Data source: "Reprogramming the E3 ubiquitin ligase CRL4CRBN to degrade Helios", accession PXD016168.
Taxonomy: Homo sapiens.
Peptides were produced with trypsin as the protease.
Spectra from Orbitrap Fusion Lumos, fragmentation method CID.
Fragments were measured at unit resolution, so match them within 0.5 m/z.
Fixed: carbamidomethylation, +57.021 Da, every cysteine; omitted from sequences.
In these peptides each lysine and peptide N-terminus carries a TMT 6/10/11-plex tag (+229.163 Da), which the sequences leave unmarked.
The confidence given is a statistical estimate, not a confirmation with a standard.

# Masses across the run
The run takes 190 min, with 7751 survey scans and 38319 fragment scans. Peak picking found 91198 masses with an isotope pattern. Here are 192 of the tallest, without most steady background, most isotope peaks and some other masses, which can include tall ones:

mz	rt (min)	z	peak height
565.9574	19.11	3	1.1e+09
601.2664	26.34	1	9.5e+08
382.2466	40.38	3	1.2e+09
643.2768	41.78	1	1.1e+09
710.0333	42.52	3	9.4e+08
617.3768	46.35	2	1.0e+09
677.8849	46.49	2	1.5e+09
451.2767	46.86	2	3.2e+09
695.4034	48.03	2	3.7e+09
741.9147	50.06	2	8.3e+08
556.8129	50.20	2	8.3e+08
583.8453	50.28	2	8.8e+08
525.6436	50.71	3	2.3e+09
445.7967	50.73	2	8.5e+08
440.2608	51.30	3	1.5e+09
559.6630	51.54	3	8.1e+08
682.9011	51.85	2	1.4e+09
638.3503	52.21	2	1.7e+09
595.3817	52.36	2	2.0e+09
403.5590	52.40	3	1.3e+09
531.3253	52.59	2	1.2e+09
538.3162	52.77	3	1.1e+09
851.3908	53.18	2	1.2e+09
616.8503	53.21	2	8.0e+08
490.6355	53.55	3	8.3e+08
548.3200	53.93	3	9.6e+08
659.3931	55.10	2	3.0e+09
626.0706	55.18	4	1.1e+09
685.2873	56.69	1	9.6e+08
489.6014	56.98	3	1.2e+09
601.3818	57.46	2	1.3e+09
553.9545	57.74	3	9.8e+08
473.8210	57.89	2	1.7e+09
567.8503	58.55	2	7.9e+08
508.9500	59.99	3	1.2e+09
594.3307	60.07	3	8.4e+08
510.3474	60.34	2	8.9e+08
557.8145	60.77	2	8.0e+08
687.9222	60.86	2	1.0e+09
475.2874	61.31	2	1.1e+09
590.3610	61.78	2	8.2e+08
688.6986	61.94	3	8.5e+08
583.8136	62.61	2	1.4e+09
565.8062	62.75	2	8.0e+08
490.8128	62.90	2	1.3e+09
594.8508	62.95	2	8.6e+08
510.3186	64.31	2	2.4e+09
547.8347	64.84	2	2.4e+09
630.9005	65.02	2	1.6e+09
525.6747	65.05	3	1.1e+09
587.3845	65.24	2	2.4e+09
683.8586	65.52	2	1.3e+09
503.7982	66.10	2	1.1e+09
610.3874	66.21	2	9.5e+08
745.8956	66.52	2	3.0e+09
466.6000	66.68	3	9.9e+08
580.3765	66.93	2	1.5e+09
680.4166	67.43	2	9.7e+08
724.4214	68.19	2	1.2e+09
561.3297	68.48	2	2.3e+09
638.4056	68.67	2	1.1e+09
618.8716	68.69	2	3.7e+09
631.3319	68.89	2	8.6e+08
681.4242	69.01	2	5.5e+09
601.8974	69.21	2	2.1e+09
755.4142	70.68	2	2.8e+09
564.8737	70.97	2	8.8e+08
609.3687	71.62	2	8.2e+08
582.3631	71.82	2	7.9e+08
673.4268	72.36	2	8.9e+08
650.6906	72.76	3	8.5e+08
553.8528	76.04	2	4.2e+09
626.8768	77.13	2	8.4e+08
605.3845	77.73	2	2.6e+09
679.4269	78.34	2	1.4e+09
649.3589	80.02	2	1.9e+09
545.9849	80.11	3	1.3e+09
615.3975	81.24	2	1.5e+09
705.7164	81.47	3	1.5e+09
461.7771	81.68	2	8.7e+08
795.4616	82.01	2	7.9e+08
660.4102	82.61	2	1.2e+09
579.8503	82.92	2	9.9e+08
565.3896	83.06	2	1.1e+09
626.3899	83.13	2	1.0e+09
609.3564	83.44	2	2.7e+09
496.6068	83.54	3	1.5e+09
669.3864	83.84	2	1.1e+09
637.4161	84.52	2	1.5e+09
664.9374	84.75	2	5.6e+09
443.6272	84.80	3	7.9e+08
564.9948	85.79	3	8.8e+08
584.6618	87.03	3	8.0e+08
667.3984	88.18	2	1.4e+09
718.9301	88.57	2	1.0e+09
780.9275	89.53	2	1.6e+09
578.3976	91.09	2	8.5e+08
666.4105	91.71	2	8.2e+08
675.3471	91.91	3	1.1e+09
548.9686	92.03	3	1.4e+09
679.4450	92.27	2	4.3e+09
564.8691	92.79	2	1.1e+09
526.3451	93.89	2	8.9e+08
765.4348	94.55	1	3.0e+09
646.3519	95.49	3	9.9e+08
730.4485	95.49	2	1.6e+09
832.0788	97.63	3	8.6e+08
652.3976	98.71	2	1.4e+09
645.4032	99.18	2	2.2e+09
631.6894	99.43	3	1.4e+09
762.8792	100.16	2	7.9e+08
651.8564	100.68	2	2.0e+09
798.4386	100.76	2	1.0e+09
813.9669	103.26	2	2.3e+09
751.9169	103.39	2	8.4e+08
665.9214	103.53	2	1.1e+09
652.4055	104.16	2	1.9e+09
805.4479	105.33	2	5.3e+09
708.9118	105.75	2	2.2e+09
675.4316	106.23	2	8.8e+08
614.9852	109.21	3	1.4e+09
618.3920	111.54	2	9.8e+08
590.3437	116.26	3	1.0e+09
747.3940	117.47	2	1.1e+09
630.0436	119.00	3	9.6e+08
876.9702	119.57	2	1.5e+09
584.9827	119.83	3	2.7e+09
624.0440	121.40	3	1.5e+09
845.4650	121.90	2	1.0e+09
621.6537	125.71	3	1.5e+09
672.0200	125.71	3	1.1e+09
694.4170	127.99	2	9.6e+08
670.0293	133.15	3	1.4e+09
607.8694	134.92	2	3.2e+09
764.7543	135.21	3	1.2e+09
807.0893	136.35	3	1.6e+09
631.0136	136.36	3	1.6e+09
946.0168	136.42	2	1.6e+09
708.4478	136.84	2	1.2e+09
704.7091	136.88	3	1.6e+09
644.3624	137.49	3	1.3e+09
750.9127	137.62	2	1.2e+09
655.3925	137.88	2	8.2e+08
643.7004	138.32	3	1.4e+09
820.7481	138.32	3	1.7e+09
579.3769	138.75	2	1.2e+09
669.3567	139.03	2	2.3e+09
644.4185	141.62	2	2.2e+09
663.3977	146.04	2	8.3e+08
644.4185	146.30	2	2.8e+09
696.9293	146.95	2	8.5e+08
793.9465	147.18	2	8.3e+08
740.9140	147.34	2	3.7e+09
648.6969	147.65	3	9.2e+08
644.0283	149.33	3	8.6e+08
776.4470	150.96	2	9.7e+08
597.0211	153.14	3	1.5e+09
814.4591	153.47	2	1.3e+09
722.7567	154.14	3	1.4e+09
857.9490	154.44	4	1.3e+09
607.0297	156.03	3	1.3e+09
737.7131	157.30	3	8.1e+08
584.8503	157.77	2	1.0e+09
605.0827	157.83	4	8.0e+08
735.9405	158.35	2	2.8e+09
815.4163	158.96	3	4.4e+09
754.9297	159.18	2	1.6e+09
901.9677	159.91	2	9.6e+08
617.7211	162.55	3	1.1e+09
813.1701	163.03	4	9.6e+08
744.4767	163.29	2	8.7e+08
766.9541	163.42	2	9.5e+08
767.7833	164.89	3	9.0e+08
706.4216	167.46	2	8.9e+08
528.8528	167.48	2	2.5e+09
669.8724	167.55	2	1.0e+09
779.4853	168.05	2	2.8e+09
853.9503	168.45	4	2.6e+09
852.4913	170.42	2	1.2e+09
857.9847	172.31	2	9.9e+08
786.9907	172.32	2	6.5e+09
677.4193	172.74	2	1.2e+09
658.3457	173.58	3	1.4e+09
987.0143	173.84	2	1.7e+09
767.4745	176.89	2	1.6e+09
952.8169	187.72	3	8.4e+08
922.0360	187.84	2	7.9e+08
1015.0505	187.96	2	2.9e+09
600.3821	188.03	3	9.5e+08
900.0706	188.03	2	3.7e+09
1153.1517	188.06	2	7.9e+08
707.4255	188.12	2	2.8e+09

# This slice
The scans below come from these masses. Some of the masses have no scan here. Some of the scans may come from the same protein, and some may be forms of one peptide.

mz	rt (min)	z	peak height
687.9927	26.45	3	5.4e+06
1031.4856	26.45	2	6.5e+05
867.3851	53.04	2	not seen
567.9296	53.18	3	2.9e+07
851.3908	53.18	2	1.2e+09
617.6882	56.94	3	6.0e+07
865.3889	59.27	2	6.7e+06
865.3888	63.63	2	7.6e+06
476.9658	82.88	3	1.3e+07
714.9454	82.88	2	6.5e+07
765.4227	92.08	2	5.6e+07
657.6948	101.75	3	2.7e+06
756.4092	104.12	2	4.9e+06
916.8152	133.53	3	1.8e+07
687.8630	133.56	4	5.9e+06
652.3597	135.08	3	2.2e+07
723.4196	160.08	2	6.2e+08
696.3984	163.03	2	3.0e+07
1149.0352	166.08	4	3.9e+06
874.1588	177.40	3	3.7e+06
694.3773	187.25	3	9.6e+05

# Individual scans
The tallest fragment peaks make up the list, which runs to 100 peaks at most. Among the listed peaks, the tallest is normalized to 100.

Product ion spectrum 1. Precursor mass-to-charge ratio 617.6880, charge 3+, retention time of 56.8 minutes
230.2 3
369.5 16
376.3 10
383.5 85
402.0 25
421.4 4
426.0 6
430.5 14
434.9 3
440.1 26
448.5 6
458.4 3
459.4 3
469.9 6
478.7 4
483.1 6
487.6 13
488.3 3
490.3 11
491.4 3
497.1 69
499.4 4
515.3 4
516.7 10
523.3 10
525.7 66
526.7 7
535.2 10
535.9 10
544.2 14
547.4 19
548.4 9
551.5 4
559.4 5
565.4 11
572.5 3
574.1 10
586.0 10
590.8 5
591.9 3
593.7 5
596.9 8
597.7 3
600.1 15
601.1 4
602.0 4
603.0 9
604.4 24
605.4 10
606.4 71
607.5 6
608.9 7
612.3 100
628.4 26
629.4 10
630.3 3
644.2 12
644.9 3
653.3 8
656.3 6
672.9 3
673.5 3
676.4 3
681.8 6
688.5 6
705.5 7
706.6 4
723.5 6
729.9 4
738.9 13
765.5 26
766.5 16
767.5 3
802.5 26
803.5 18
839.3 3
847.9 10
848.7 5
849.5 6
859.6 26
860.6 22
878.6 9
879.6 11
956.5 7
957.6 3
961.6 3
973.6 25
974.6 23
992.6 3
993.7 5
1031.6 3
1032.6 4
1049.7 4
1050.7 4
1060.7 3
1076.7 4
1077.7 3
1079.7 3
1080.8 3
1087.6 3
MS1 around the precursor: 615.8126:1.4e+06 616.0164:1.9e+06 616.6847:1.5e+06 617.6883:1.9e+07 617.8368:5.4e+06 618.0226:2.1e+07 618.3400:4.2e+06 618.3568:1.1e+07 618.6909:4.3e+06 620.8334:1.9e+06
Candidate: VEGLHINGPTGGNK
Posterior probability: 99%
Interpreted peaks:
b5^2+ 383.5
b7^2+ 497.1
b8^2+ 525.7
b4 628.4
y7 859.6
b6^2+ 440.1
y6 802.5
b5 765.5
y8 973.6
y6^2+ 402.0
y4 604.4
y3 547.4
b5 isotope 766.5
y7^2+ 430.5
y9^2+ 544.2
y8^2+ 487.6
y2 490.3
b4 isotope 629.4
y4 isotope 605.4
b9^2+ 574.1
y1 376.3
y3 isotope 548.4
b6 878.6
y5 705.5
b3 515.3
b8 1049.7
y5 isotope 706.6
b2 458.4
b8-18 1031.6
b7 992.6
y2 isotope 491.4

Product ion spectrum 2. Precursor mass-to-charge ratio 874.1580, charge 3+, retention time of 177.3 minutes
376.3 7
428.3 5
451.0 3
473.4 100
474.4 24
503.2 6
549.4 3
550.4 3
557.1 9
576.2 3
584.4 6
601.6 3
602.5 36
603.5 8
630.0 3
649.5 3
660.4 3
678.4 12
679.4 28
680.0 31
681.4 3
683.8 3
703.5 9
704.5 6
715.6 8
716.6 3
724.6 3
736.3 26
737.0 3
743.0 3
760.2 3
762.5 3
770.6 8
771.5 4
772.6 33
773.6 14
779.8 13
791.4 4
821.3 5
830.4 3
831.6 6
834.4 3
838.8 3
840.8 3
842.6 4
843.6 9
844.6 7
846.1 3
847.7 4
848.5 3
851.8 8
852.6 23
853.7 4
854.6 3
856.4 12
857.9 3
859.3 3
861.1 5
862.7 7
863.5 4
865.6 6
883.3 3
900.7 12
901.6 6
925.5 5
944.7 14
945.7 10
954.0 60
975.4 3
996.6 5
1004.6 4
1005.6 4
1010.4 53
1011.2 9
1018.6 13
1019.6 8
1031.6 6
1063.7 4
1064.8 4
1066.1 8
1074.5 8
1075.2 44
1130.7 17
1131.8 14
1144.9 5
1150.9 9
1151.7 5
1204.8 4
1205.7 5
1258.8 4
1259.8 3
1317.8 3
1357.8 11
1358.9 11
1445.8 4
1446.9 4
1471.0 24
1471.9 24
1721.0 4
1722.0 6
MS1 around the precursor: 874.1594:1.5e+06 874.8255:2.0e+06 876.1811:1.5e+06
Candidate: TDGTVQLSVQVISYQGIEPK
Posterior probability: 99%
Interpreted peaks:
y2 473.4
b16^2+ 954.0
b17^2+ 1010.4
y3 602.5
y5 772.6
b11^2+ 679.4
b12^2+ 736.3
b12 isotope 1471.9
b12 1471.0
y2 isotope 474.4
b9 1130.7
b9 isotope 1131.8
b7 or b16-18^2+ 944.7
y5 isotope 773.6
b13^2+ 779.8
y6 900.7
b11 1357.8
b11 isotope 1358.9
y8 1150.9
b5 703.5
y3 isotope 603.5
b18^2+ 1074.5
y4 715.6
y1 376.3
b8 1031.6
b6 831.6
y6 isotope 901.6
y8 isotope 1151.7
b14^2+ 861.1
b14 1721.0
y7 1063.7
b10 1258.8
b10^2+ 630.0
y4 isotope 716.6
b10 isotope 1259.8

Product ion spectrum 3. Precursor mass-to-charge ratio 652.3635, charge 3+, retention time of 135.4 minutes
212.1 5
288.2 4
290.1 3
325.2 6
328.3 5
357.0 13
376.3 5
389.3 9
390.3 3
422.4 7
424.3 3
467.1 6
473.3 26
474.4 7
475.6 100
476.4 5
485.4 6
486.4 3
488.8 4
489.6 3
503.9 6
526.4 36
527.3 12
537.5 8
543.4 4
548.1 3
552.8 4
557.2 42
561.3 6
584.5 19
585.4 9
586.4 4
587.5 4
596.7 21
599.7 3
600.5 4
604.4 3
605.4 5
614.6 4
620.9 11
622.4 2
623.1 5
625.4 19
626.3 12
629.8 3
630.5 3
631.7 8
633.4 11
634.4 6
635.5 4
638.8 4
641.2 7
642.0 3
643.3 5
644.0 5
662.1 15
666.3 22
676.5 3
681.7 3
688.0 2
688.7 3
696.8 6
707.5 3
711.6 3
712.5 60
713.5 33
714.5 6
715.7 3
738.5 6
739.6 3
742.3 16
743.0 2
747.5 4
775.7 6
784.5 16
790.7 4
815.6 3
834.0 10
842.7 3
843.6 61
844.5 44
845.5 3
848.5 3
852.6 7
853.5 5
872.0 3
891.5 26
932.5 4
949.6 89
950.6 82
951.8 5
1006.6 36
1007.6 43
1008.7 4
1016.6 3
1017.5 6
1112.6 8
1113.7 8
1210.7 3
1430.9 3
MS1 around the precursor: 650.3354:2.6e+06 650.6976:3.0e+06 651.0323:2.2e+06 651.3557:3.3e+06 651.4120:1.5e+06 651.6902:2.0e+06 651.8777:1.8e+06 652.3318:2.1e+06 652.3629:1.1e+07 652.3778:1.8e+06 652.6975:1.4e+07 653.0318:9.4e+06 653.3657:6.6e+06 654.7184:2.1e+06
Candidate: AALVAGMYPNLVHVDR
Posterior probability: 99%
Interpreted peaks:
y8^2+ 475.6
y8 949.6
b7 843.6
b6 712.5
y9^2+ 557.2
b8 1006.6
y4 526.4
b6 isotope 713.5
b11^2+ 666.3
y5 625.4
b4 584.5
b6^2+ 357.0
y4 isotope 527.3
y3 389.3
b4 isotope 585.4
y9 1112.6
y7 852.6
b8^2+ 503.9
b3 485.4
y6 738.5
y7 isotope 853.5
y6 isotope 739.6
y3 isotope 390.3
y10^2+ 622.4

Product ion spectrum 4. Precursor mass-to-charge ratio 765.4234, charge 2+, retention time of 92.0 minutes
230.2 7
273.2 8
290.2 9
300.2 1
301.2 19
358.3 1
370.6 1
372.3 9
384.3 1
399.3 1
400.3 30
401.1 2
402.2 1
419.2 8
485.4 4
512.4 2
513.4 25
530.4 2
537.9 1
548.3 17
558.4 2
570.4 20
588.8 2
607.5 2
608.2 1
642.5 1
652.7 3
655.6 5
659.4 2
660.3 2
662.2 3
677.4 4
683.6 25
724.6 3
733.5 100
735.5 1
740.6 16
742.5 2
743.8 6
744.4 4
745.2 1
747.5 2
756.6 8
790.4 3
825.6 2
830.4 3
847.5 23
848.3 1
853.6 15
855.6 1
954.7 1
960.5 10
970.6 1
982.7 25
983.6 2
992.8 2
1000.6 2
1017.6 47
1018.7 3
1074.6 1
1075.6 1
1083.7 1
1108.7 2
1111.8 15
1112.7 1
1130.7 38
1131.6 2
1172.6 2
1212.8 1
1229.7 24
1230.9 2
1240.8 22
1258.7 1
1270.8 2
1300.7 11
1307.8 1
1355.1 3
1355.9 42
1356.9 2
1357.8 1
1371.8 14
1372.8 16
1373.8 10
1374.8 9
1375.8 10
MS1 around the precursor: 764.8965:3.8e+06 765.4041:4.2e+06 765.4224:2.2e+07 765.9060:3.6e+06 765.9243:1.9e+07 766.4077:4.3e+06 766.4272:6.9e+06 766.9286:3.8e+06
Candidate: AVIGIGIEEEDR
Posterior probability: 99%
Interpreted peaks:
y9 1017.6
b11 1355.9
y10 1130.7
b2 400.3
b8 982.7
b5 683.6
b3 513.4
y11 1229.7
y7 847.5
b10 1240.8
b4 570.4
b1 301.2
y4 548.3
b6 740.6
b7 853.6
b9 1111.8
y8 960.5
y2 290.2
a2 372.3
y2-17 or a1 273.2
y3 419.2
precursor-18^2+ 756.6
a5 655.6
y5 677.4
a3 485.4
y9 isotope 1018.7
y6 790.4
y7-17 830.4
y4-18 530.4
y10 isotope 1131.6
a7 825.6
y11 isotope 1230.9
b11 isotope 1356.9
b2 isotope 401.1
b8 isotope 983.6
y7 isotope 848.3

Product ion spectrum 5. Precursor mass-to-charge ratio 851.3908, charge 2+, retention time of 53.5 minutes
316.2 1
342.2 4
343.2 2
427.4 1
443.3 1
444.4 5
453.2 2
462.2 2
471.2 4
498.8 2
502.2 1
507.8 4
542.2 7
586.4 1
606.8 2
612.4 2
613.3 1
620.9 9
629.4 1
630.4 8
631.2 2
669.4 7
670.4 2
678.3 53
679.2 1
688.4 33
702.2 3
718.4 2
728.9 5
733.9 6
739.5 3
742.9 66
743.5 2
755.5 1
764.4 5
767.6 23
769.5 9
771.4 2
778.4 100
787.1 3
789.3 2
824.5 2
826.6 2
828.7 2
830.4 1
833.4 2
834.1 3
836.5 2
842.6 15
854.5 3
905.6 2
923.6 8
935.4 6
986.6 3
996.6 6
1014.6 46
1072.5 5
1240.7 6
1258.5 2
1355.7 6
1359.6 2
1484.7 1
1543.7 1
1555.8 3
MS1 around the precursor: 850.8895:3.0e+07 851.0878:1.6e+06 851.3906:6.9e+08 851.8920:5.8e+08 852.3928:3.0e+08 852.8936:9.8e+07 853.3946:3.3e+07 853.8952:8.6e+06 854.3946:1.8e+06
Candidate: LTWHSCPEDEAQ
Posterior probability: 99%
Interpreted peaks:
b11^2+ 778.4
b10^2+ 742.9
b9^2+ 678.3
b6 1014.6
y6 688.4
b4 767.6
precursor-18^2+ 842.6
b8^2+ or y10-18^2+ 620.9
b11-18^2+ 769.5
b3 630.4
b9 1355.7
y8 935.4
b8 1240.7
b6-18 996.6
y9 1072.5
b2 444.4
b6^2+ 507.8
b11 1555.8
a6 986.6
b5 854.5
a4 739.5
y11 1359.6
a5 826.6
b5-18 836.5
b3-18 612.4
b10 1484.7
y7-18 830.4

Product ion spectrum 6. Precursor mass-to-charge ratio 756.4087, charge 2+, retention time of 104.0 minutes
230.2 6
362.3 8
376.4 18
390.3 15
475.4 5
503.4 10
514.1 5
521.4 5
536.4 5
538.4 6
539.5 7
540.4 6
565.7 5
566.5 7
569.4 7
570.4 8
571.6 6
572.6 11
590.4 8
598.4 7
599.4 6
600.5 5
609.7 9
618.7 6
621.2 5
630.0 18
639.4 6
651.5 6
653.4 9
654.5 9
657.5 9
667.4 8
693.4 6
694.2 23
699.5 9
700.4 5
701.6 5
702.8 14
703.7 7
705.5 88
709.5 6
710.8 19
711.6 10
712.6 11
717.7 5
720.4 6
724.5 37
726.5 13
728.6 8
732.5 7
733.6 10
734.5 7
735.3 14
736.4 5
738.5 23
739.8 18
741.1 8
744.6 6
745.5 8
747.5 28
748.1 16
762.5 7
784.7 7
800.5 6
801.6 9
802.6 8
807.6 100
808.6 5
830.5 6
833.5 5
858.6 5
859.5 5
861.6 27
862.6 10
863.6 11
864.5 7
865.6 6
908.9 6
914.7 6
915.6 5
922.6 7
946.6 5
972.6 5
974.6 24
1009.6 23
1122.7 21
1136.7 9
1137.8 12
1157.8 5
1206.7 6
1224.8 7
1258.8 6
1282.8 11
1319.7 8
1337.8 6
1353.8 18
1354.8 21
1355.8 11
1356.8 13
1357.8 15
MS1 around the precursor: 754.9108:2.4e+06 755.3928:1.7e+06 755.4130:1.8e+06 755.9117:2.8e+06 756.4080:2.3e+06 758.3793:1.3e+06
Candidate: CISDGVIYSIR
Posterior probability: 99%
Interpreted peaks:
y7 807.6
b4 705.5
precursor-18^2+ 747.5
b6 861.6
b7 974.6
y9 1009.6
y10 1122.7
b1 390.3
b8 1137.8
b2 503.4
y6-17 733.6
b6 isotope 862.6
a1 362.3
b10-18 1319.7
b3 590.4
y6-18 732.5
y8 922.6
b5 762.5
b9 1224.8
b9-18 1206.7
y4 538.4
y5 651.5
b10 1337.8
y7 isotope 808.6
a2 475.4
a6 833.5
a7 946.6
y4-17 521.4

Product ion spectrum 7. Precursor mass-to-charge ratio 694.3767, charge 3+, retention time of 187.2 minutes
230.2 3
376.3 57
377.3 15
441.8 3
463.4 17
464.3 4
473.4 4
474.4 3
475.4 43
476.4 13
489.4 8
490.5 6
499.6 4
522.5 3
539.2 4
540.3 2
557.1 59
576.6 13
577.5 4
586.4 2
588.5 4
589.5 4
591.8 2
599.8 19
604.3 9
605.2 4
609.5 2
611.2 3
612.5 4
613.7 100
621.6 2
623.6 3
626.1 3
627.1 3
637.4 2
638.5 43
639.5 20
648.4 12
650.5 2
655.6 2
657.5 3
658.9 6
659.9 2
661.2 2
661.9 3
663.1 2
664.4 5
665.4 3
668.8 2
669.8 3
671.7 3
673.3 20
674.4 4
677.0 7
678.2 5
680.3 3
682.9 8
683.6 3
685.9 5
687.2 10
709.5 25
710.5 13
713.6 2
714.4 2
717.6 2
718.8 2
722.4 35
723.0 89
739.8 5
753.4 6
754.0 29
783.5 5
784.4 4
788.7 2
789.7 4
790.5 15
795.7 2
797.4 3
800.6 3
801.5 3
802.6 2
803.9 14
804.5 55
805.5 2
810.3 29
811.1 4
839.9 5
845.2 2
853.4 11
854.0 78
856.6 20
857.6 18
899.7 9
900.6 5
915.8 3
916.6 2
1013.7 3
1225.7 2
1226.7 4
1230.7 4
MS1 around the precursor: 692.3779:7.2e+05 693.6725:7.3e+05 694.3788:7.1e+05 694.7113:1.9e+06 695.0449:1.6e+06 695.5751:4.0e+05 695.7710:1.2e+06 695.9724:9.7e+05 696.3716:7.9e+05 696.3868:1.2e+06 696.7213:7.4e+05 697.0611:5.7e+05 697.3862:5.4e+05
Candidate: LHEICDDIFAYVK
Posterior probability: 99%
Interpreted peaks:
b8^2+ 613.7
b7^2+ 557.1
y1 376.3
y3 638.5
y2 475.4
b10^2+ or b4 722.4
y4 709.5
y3 isotope 639.5
y5 856.6
b2-17 463.4
y1 isotope 377.3
b11^2+ 803.9
y2 isotope 476.4
y4 isotope 710.5
b12^2+ 853.4
b9^2+ 687.2
b8-18^2+ 604.3
b2-17 isotope 464.3
b8 1225.7
b3 609.5

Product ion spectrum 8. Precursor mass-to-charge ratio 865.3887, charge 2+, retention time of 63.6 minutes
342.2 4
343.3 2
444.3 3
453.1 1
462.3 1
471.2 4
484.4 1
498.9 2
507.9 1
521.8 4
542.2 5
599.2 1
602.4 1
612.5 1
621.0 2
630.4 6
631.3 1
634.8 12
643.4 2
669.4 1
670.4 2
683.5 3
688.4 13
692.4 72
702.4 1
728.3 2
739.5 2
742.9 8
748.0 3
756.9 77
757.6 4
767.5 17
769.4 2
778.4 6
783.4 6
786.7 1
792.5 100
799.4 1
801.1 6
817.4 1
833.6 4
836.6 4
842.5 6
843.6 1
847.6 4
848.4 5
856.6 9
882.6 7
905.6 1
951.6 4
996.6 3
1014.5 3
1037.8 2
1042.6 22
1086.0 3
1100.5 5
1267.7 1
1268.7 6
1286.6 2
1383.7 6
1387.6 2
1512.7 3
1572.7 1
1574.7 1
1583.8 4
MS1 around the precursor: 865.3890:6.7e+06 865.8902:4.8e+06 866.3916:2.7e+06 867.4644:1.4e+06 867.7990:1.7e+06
Against scan 5, this peptide measures about 28.00 Da heavier. Shared peaks include that scan's b2, b3, b4 and y6. Shifted by that mass, divided by the ion's charge: that scan's b5 to 882.6, b6 to 1042.6, b8 to 1268.7, b9 to 1383.7, b9^2+ to 692.4.
Candidate: LTWHS[+27.9949]CPEDEAQ
Posterior probability: 90%
Interpreted peaks:
b11^2+ 792.5
b10^2+ 756.9
b9^2+ 692.4
b6 1042.6
b4 767.5
y6 688.4
y10-18^2+ or b8^2+ 634.8
precursor-18^2+ 856.6
b5 882.6
b9 1383.7
b8 1268.7
b3 630.4
y7 848.4
y9 1100.5
b11 1583.8
b10 1512.7
a6 1014.5
b2 444.3
y11 1387.6
a4 739.5
b3 isotope 631.3
b3-18 612.5
y4 462.3

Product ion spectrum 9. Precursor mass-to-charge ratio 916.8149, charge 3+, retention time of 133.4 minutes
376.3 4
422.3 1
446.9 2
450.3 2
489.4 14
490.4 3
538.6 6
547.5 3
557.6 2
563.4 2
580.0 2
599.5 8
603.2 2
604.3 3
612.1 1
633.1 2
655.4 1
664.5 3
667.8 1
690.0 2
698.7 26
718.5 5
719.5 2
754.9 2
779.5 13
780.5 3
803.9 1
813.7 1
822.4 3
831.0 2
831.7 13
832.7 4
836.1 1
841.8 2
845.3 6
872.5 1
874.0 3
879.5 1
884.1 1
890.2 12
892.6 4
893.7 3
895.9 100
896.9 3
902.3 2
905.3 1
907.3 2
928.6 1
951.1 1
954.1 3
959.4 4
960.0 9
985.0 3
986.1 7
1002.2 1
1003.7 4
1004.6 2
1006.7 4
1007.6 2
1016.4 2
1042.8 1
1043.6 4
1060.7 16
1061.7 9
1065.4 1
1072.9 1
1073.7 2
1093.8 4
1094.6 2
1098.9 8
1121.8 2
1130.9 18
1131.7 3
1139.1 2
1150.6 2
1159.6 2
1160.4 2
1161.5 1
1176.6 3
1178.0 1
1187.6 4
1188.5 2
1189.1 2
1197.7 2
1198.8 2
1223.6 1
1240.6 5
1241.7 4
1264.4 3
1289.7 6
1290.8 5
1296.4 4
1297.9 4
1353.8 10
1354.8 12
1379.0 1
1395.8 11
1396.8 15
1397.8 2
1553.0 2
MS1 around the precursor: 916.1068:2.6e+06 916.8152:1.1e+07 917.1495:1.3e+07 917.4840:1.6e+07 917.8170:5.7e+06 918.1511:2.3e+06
Candidate: GYLTDLNSM[+15.9949]IPTHGGDINDIK
Posterior probability: 99%
Interpreted peaks:
y11^2+ 698.7
b19^2+ 1130.9
y8 1060.7
y2 489.4
y5 831.7
b5 779.5
y11 1395.8
b10 1353.8
y8 isotope 1061.7
y9^2+ 599.5
b9 1240.6
y4 718.5
y7 1003.7
b7 1006.7
b6 892.6
y5 isotope 832.7
y1 376.3
b9 isotope 1241.7
b4 664.5
b5 isotope 780.5
y2 isotope 490.4
b6 isotope 893.7
y7 isotope 1004.6
y12^2+ 754.9
y4 isotope 719.5
y9 1197.7
b7 isotope 1007.6
y9 isotope 1198.8

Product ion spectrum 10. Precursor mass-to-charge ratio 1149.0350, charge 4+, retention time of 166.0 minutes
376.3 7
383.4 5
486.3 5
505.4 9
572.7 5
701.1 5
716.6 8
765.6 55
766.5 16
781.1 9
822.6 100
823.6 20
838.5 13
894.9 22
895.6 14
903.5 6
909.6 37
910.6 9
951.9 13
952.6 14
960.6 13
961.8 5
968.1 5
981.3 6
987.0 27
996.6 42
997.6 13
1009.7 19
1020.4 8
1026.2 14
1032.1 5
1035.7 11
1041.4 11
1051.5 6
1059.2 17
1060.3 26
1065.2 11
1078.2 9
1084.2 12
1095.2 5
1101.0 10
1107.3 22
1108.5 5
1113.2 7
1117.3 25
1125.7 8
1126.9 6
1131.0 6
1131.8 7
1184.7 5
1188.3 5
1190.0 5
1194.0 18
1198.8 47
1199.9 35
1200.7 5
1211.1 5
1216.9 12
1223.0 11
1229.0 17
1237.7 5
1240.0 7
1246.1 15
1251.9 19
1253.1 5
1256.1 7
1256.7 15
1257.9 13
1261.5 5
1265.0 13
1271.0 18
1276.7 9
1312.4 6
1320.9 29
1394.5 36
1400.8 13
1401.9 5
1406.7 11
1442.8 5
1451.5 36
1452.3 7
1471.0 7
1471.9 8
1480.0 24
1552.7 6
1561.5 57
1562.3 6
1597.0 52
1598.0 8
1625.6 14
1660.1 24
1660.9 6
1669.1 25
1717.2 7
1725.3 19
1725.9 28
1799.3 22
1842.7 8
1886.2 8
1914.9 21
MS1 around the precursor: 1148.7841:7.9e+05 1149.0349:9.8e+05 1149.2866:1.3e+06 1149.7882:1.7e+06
Candidate: KNQAADDDDEDLNDTNYDEFN[+0.9840]GYAGSLFSSGPYEK
Posterior probability: 30%
Other contenders: KNQAADDDDEDLNDTN[+0.9840]YDEFNGYAGSLFSSGPYEK 30%; KNQAADDDDEDLN[+0.9840]DTNYDEFNGYAGSLFSSGPYEK 25%; something unlisted 15%
Interpreted peaks for the first candidate:
y5 822.6
b23^2+ 1561.5
y4 765.6
b24^2+ 1597.0
b17^2+ 1198.8
y7 996.6
y6 909.6
b20^2+ 1394.5
b21^2+ 1451.5
b19^2+ 1320.9
b27^2+ 1725.9
b15^2+ 1060.3
b16^2+ 1117.3
b26^2+ 1669.1
b28^2+ 1799.3
b12^2+ 894.9
b31^2+ 1914.9
y5 isotope 823.6
b14^2+ 1009.7
y4 isotope 766.5
y9 1256.7
b25^2+ 1625.6
y9 isotope 1257.9
b11^2+ 838.5
y7 isotope 997.6
y11 1400.8
b13^2+ 951.9
b10^2+ 781.1
y6 isotope 910.6
y2 505.4
y8-18 1125.7
y12 1471.9
b9^2+ 716.6
b18^2+ 1256.1
y1 376.3
y8-18 isotope 1126.9
b7-17 1184.7
y11 isotope 1401.9
y4^2+ 383.4
y8^2+ 572.7
y11^2+ 701.1
b21-18^2+ 1442.8

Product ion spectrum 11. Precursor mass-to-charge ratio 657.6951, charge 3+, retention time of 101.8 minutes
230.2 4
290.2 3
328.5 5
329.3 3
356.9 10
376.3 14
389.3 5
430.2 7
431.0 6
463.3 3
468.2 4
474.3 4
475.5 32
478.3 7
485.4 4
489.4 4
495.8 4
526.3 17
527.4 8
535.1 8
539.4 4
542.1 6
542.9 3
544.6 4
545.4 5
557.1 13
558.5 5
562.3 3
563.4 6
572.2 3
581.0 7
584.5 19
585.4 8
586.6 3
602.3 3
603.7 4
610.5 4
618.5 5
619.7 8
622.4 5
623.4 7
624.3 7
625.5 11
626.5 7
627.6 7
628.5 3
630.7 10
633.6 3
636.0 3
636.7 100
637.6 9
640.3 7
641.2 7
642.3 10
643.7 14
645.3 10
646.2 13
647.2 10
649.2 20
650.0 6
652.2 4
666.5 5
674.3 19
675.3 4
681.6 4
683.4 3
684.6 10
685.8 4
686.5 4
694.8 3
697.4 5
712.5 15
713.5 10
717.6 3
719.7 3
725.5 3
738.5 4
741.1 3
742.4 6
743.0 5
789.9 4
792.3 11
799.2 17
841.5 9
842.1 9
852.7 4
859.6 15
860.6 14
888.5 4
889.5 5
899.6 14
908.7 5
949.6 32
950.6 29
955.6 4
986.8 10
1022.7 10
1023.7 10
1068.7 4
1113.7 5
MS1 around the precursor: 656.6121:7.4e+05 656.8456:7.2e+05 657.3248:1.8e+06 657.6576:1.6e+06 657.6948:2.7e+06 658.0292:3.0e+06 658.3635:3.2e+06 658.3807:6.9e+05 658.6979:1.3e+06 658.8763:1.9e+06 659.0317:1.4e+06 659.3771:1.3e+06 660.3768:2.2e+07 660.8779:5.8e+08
Against scan 3, this peptide measures about 15.99 Da heavier. Recurring here: scan 3's y3, y4, y5, y6, y7, y8, y8^2+ and y9^2+. Moved by the same mass, divided by the ion's charge: scan 3's b7 to 859.6, b8 to 1022.7, b11^2+ to 674.3, y10^2+ to 630.7.
Candidate: AALVAGM[+15.9949]YPNLVHVDR
Posterior probability: 99%
Interpreted peaks:
y8^2+ 475.5
y8 949.6
b4 584.5
b11^2+ 674.3
y4 526.3
b7 859.6
b6 712.5
y9^2+ 557.1
y5 625.5
y10^2+ 630.7
b8 1022.7
b6^2+ 356.9
a6 684.6
b14^2+ or b7-18 841.5
b4 isotope 585.4
y4 isotope 527.4
y3 389.3
y6 738.5
b3 485.4
y7 852.7
y2 290.2

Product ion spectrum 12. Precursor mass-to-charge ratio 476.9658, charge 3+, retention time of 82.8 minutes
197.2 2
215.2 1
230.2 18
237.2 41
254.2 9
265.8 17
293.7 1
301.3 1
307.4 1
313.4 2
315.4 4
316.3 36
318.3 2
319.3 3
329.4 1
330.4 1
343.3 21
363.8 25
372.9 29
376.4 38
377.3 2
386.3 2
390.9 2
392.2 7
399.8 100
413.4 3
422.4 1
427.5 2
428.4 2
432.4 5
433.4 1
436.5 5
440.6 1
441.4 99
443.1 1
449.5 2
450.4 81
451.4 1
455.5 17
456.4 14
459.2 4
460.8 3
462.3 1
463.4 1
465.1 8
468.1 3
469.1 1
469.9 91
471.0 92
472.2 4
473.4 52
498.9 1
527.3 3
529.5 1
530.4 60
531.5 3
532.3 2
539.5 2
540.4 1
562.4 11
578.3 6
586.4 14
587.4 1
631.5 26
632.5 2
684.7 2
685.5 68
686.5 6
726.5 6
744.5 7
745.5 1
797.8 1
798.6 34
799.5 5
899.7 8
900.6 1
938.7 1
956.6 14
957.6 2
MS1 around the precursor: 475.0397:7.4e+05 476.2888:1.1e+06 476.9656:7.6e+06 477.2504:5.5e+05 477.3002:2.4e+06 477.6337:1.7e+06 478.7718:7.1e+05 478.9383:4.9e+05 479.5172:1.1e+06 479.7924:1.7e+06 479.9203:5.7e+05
Candidate: ENLVLTGPK
Posterior probability: 99%
Interpreted peaks:
b5^2+ 399.8
b6-18^2+ 441.4
precursor-18^3+ 471.0
b7-18^2+ or y7-18^2+ 469.9
b6^2+ 450.4
b4 685.5
y3 530.4
y2 473.4
y2^2+ or b2^2+ 237.2
y1 376.4
y4^2+ 316.3
b5 798.6
y5^2+ 372.9
y4 631.5
y5-18^2+ 363.8
b4^2+ 343.3
y2-18 or b2-18 455.5
y3^2+ 265.8
b3 586.4
b7 or y7 956.6
b6 899.7
y5 744.5
b4 isotope 686.5
y5-18 726.5
b5 isotope 799.5
y3 isotope 531.5
y6-18^2+ 413.4
y1 isotope 377.3
y4 isotope 632.5
b3 isotope 587.4
y5 isotope 745.5
b6 isotope 900.6

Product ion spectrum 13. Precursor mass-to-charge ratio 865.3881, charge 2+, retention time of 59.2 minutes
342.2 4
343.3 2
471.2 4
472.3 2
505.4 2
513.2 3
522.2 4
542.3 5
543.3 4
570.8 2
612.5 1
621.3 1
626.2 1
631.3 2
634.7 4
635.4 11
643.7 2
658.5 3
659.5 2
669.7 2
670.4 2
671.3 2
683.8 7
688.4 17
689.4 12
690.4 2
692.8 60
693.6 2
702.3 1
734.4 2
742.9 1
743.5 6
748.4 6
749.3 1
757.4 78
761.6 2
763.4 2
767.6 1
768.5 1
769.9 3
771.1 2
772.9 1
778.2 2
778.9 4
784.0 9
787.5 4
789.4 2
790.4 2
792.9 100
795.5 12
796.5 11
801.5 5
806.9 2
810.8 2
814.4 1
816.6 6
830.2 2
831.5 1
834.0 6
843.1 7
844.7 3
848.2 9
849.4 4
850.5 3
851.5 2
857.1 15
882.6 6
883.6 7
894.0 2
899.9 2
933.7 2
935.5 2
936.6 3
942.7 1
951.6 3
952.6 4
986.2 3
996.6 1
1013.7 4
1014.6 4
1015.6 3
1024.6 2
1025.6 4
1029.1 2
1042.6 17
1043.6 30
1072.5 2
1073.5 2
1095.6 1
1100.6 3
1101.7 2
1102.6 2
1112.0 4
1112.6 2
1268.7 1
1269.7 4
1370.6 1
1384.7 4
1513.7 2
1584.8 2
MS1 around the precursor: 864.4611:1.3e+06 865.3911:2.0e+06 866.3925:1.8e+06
Candidate: LT[+27.9949]WHSCPEDEAQ
Posterior probability: 40%
Other contenders: something unlisted 60%
Interpreted peaks:
y6 688.4
b6 1042.6
b4 795.5
y7 848.2
b5 882.6
b3 658.5
y6-18 670.4
b6-18 1024.6
b8 1268.7

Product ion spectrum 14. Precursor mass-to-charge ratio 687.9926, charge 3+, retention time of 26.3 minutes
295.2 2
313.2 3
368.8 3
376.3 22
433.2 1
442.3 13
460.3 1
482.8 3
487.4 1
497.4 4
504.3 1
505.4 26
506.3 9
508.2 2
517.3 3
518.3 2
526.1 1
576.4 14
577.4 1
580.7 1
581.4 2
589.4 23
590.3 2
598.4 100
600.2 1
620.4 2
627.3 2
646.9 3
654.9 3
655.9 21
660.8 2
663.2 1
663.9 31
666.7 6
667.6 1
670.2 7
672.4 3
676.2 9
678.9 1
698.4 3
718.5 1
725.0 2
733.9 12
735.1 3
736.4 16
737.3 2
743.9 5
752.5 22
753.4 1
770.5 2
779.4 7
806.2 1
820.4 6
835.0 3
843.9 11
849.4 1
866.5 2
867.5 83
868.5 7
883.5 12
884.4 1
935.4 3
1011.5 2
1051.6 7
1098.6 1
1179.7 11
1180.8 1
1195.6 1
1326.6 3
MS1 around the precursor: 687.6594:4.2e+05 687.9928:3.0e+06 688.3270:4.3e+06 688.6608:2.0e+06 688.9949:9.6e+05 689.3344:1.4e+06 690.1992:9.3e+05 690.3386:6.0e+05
Candidate: SSNAYDPSQM[+15.9949]CAEK
Posterior probability: 99%
Interpreted peaks:
y8^2+ 598.4
b6 867.5
b10^2+ 663.9
y2 505.4
b4 589.4
b5 752.5
y1 376.3
y9^2+ 655.9
y4 736.4
y3 576.4
y5^2+ 442.3
y5 883.5
b13^2+ 843.9
b9 1179.7
y2 isotope 506.3
b12^2+ 779.4
b8 1051.6
b6 isotope 868.5
b11^2+ 743.9
y9-18^2+ 646.9
b10 1326.6
b13-18^2+ 835.0
b10-18^2+ 654.9
y4^2+ 368.8
b8-18^2+ 517.3
b7^2+ 482.8
b9-18^2+ 581.4
b12-18^2+ 770.5
y7 1098.6
b5 isotope 753.4
b9 isotope 1180.8
y8 1195.6
y3 isotope 577.4
y5 isotope 884.4

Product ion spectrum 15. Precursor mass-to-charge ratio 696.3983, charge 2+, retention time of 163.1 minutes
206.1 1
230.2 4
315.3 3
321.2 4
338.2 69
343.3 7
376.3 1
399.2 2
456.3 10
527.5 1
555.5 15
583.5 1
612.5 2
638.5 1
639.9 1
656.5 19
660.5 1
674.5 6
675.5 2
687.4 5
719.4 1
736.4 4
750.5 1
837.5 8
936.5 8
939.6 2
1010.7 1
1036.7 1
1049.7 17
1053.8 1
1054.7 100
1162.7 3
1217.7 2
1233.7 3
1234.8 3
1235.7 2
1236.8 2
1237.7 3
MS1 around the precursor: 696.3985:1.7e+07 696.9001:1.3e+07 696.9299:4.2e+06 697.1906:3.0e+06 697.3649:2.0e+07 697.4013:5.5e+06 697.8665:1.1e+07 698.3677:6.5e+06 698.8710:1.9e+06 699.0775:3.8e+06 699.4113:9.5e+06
Candidate: ILVTPWDYR
Posterior probability: 99%
Interpreted peaks:
b7 1054.7
y2 338.2
b4 656.5
y8 1049.7
b3 555.5
b2 456.3
y6 837.5
y7 936.5
b1 343.3
precursor-18^2+ 687.4
y5 736.4
y2-17 321.2
a1 315.3
b6 939.6
b8 1217.7
b7-18 1036.7
a3 527.5
b4-18 638.5

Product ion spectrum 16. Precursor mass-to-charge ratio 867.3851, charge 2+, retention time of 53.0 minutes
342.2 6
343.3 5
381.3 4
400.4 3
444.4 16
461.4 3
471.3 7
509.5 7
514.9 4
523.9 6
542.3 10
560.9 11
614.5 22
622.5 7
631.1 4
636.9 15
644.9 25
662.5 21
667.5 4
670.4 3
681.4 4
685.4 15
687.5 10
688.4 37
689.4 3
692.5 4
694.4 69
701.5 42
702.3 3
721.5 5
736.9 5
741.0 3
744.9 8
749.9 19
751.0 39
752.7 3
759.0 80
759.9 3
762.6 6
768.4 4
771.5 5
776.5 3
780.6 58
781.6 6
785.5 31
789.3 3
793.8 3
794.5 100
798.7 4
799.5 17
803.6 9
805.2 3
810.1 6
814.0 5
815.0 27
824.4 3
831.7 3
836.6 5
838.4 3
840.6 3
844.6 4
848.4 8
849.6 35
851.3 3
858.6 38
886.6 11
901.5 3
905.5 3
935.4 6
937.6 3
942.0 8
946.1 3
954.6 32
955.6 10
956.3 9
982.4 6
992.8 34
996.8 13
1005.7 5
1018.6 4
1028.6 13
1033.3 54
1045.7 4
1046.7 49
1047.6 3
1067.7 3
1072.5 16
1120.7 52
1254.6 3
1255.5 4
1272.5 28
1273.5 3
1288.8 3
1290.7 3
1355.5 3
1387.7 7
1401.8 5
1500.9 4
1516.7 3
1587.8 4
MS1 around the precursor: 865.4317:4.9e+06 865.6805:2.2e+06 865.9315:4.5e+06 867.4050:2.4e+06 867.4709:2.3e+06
Compared with scan 5, this peptide measures about 31.99 Da heavier. Recurring here: scan 5's b2, y6, y8 and y9. Moved by the same mass: scan 5's b3 to 662.5, b4 to 799.5, b5 to 886.6, b6 to 1046.7, b9 to 1387.7.
Candidate: LTW[+31.9898]HSCPEDEAQ
Posterior probability: 90%
Interpreted peaks:
b11^2+ 794.5
b10^2+ 759.0
b9^2+ 694.4
b6 1046.7
precursor-18^2+ 858.6
y6 688.4
y10-18 1272.5
b3 662.5
b10-18^2+ 749.9
b4 799.5
b2 444.4
y9 1072.5
b9-18^2+ 685.4
b8^2+ or y10-18^2+ 636.9
b6-18 1028.6
b5 886.6
y11-18^2+ 687.5
y7 848.4
b9 1387.7
y8 935.4
b1 343.3
a4 771.5
a6 1018.6
b11 1587.8
y6-18 670.4
y10 1290.7
b8-18 1254.6
b10 1516.7
y6 isotope 689.4
b6 isotope 1047.6

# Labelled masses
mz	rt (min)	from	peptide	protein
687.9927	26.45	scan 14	SSNAYDPSQM[+15.9949]CAEK	BAZ1A
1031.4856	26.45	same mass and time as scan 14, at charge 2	SSNAYDPSQM[+15.9949]CAEK	BAZ1A
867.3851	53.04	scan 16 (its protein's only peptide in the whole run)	LTW[+31.9898]HSCPEDEAQ	CBX3 (rests on one peptide)
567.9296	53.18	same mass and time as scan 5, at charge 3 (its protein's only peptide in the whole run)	LTWHSCPEDEAQ	CBX3 (rests on one peptide)
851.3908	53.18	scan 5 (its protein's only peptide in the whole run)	LTWHSCPEDEAQ	CBX3 (rests on one peptide)
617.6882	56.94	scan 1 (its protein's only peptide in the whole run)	VEGLHINGPTGGNK	MIER1 (rests on one peptide)
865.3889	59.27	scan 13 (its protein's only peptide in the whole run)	LT[+27.9949]WHSCPEDEAQ (only a guess)	CBX3, if the peptide is right (rests on one peptide)
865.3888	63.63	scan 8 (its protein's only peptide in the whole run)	LTWHS[+27.9949]CPEDEAQ	CBX3 (rests on one peptide)
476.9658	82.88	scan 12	ENLVLTGPK	YTHDC2
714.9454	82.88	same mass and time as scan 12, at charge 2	ENLVLTGPK	YTHDC2
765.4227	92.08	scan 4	AVIGIGIEEEDR	PRPF6
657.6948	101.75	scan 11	AALVAGM[+15.9949]YPNLVHVDR	YTHDC2
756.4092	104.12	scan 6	CISDGVIYSIR	DIS3L
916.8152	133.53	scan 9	GYLTDLNSM[+15.9949]IPTHGGDINDIK	PRPF6
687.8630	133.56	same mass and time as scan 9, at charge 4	GYLTDLNSM[+15.9949]IPTHGGDINDIK	PRPF6
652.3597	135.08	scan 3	AALVAGMYPNLVHVDR	YTHDC2
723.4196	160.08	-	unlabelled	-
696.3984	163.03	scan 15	ILVTPWDYR	DIS3L
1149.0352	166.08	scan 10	KNQAADDDDEDLNDTNYDEFN[+0.9840]GYAGSLFSSGPYEK (uncertain)	PRPF6
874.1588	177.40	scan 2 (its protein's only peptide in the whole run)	TDGTVQLSVQVISYQGIEPK	GABPA (rests on one peptide)
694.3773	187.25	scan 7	LHEICDDIFAYVK	BAZ1A

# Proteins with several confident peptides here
- Scans 3, 11 and 12: 2 peptides of 3'-5' RNA helicase YTHDC2 (YTHDC2, Q9H6S0). These scans cover residues 973-997 of its 1430 residues.
- Scans 4, 9 and 10: 3 peptides of Pre-mRNA-processing factor 6 (PRPF6, O94906). These scans cover residues 62-96, 272-292 and 528-539 of its 941 residues.
- Scans 6 and 15: 2 peptides of DIS3-like exonuclease 1 (DIS3L, Q8TF46). These scans cover residues 365-373 and 874-884 of its 1054 residues.
- Scans 7 and 14: 2 peptides of Bromodomain adjacent to zinc finger domain protein 1A (BAZ1A, Q9NRL2). These scans cover residues 101-113 and 960-973 of its 1556 residues.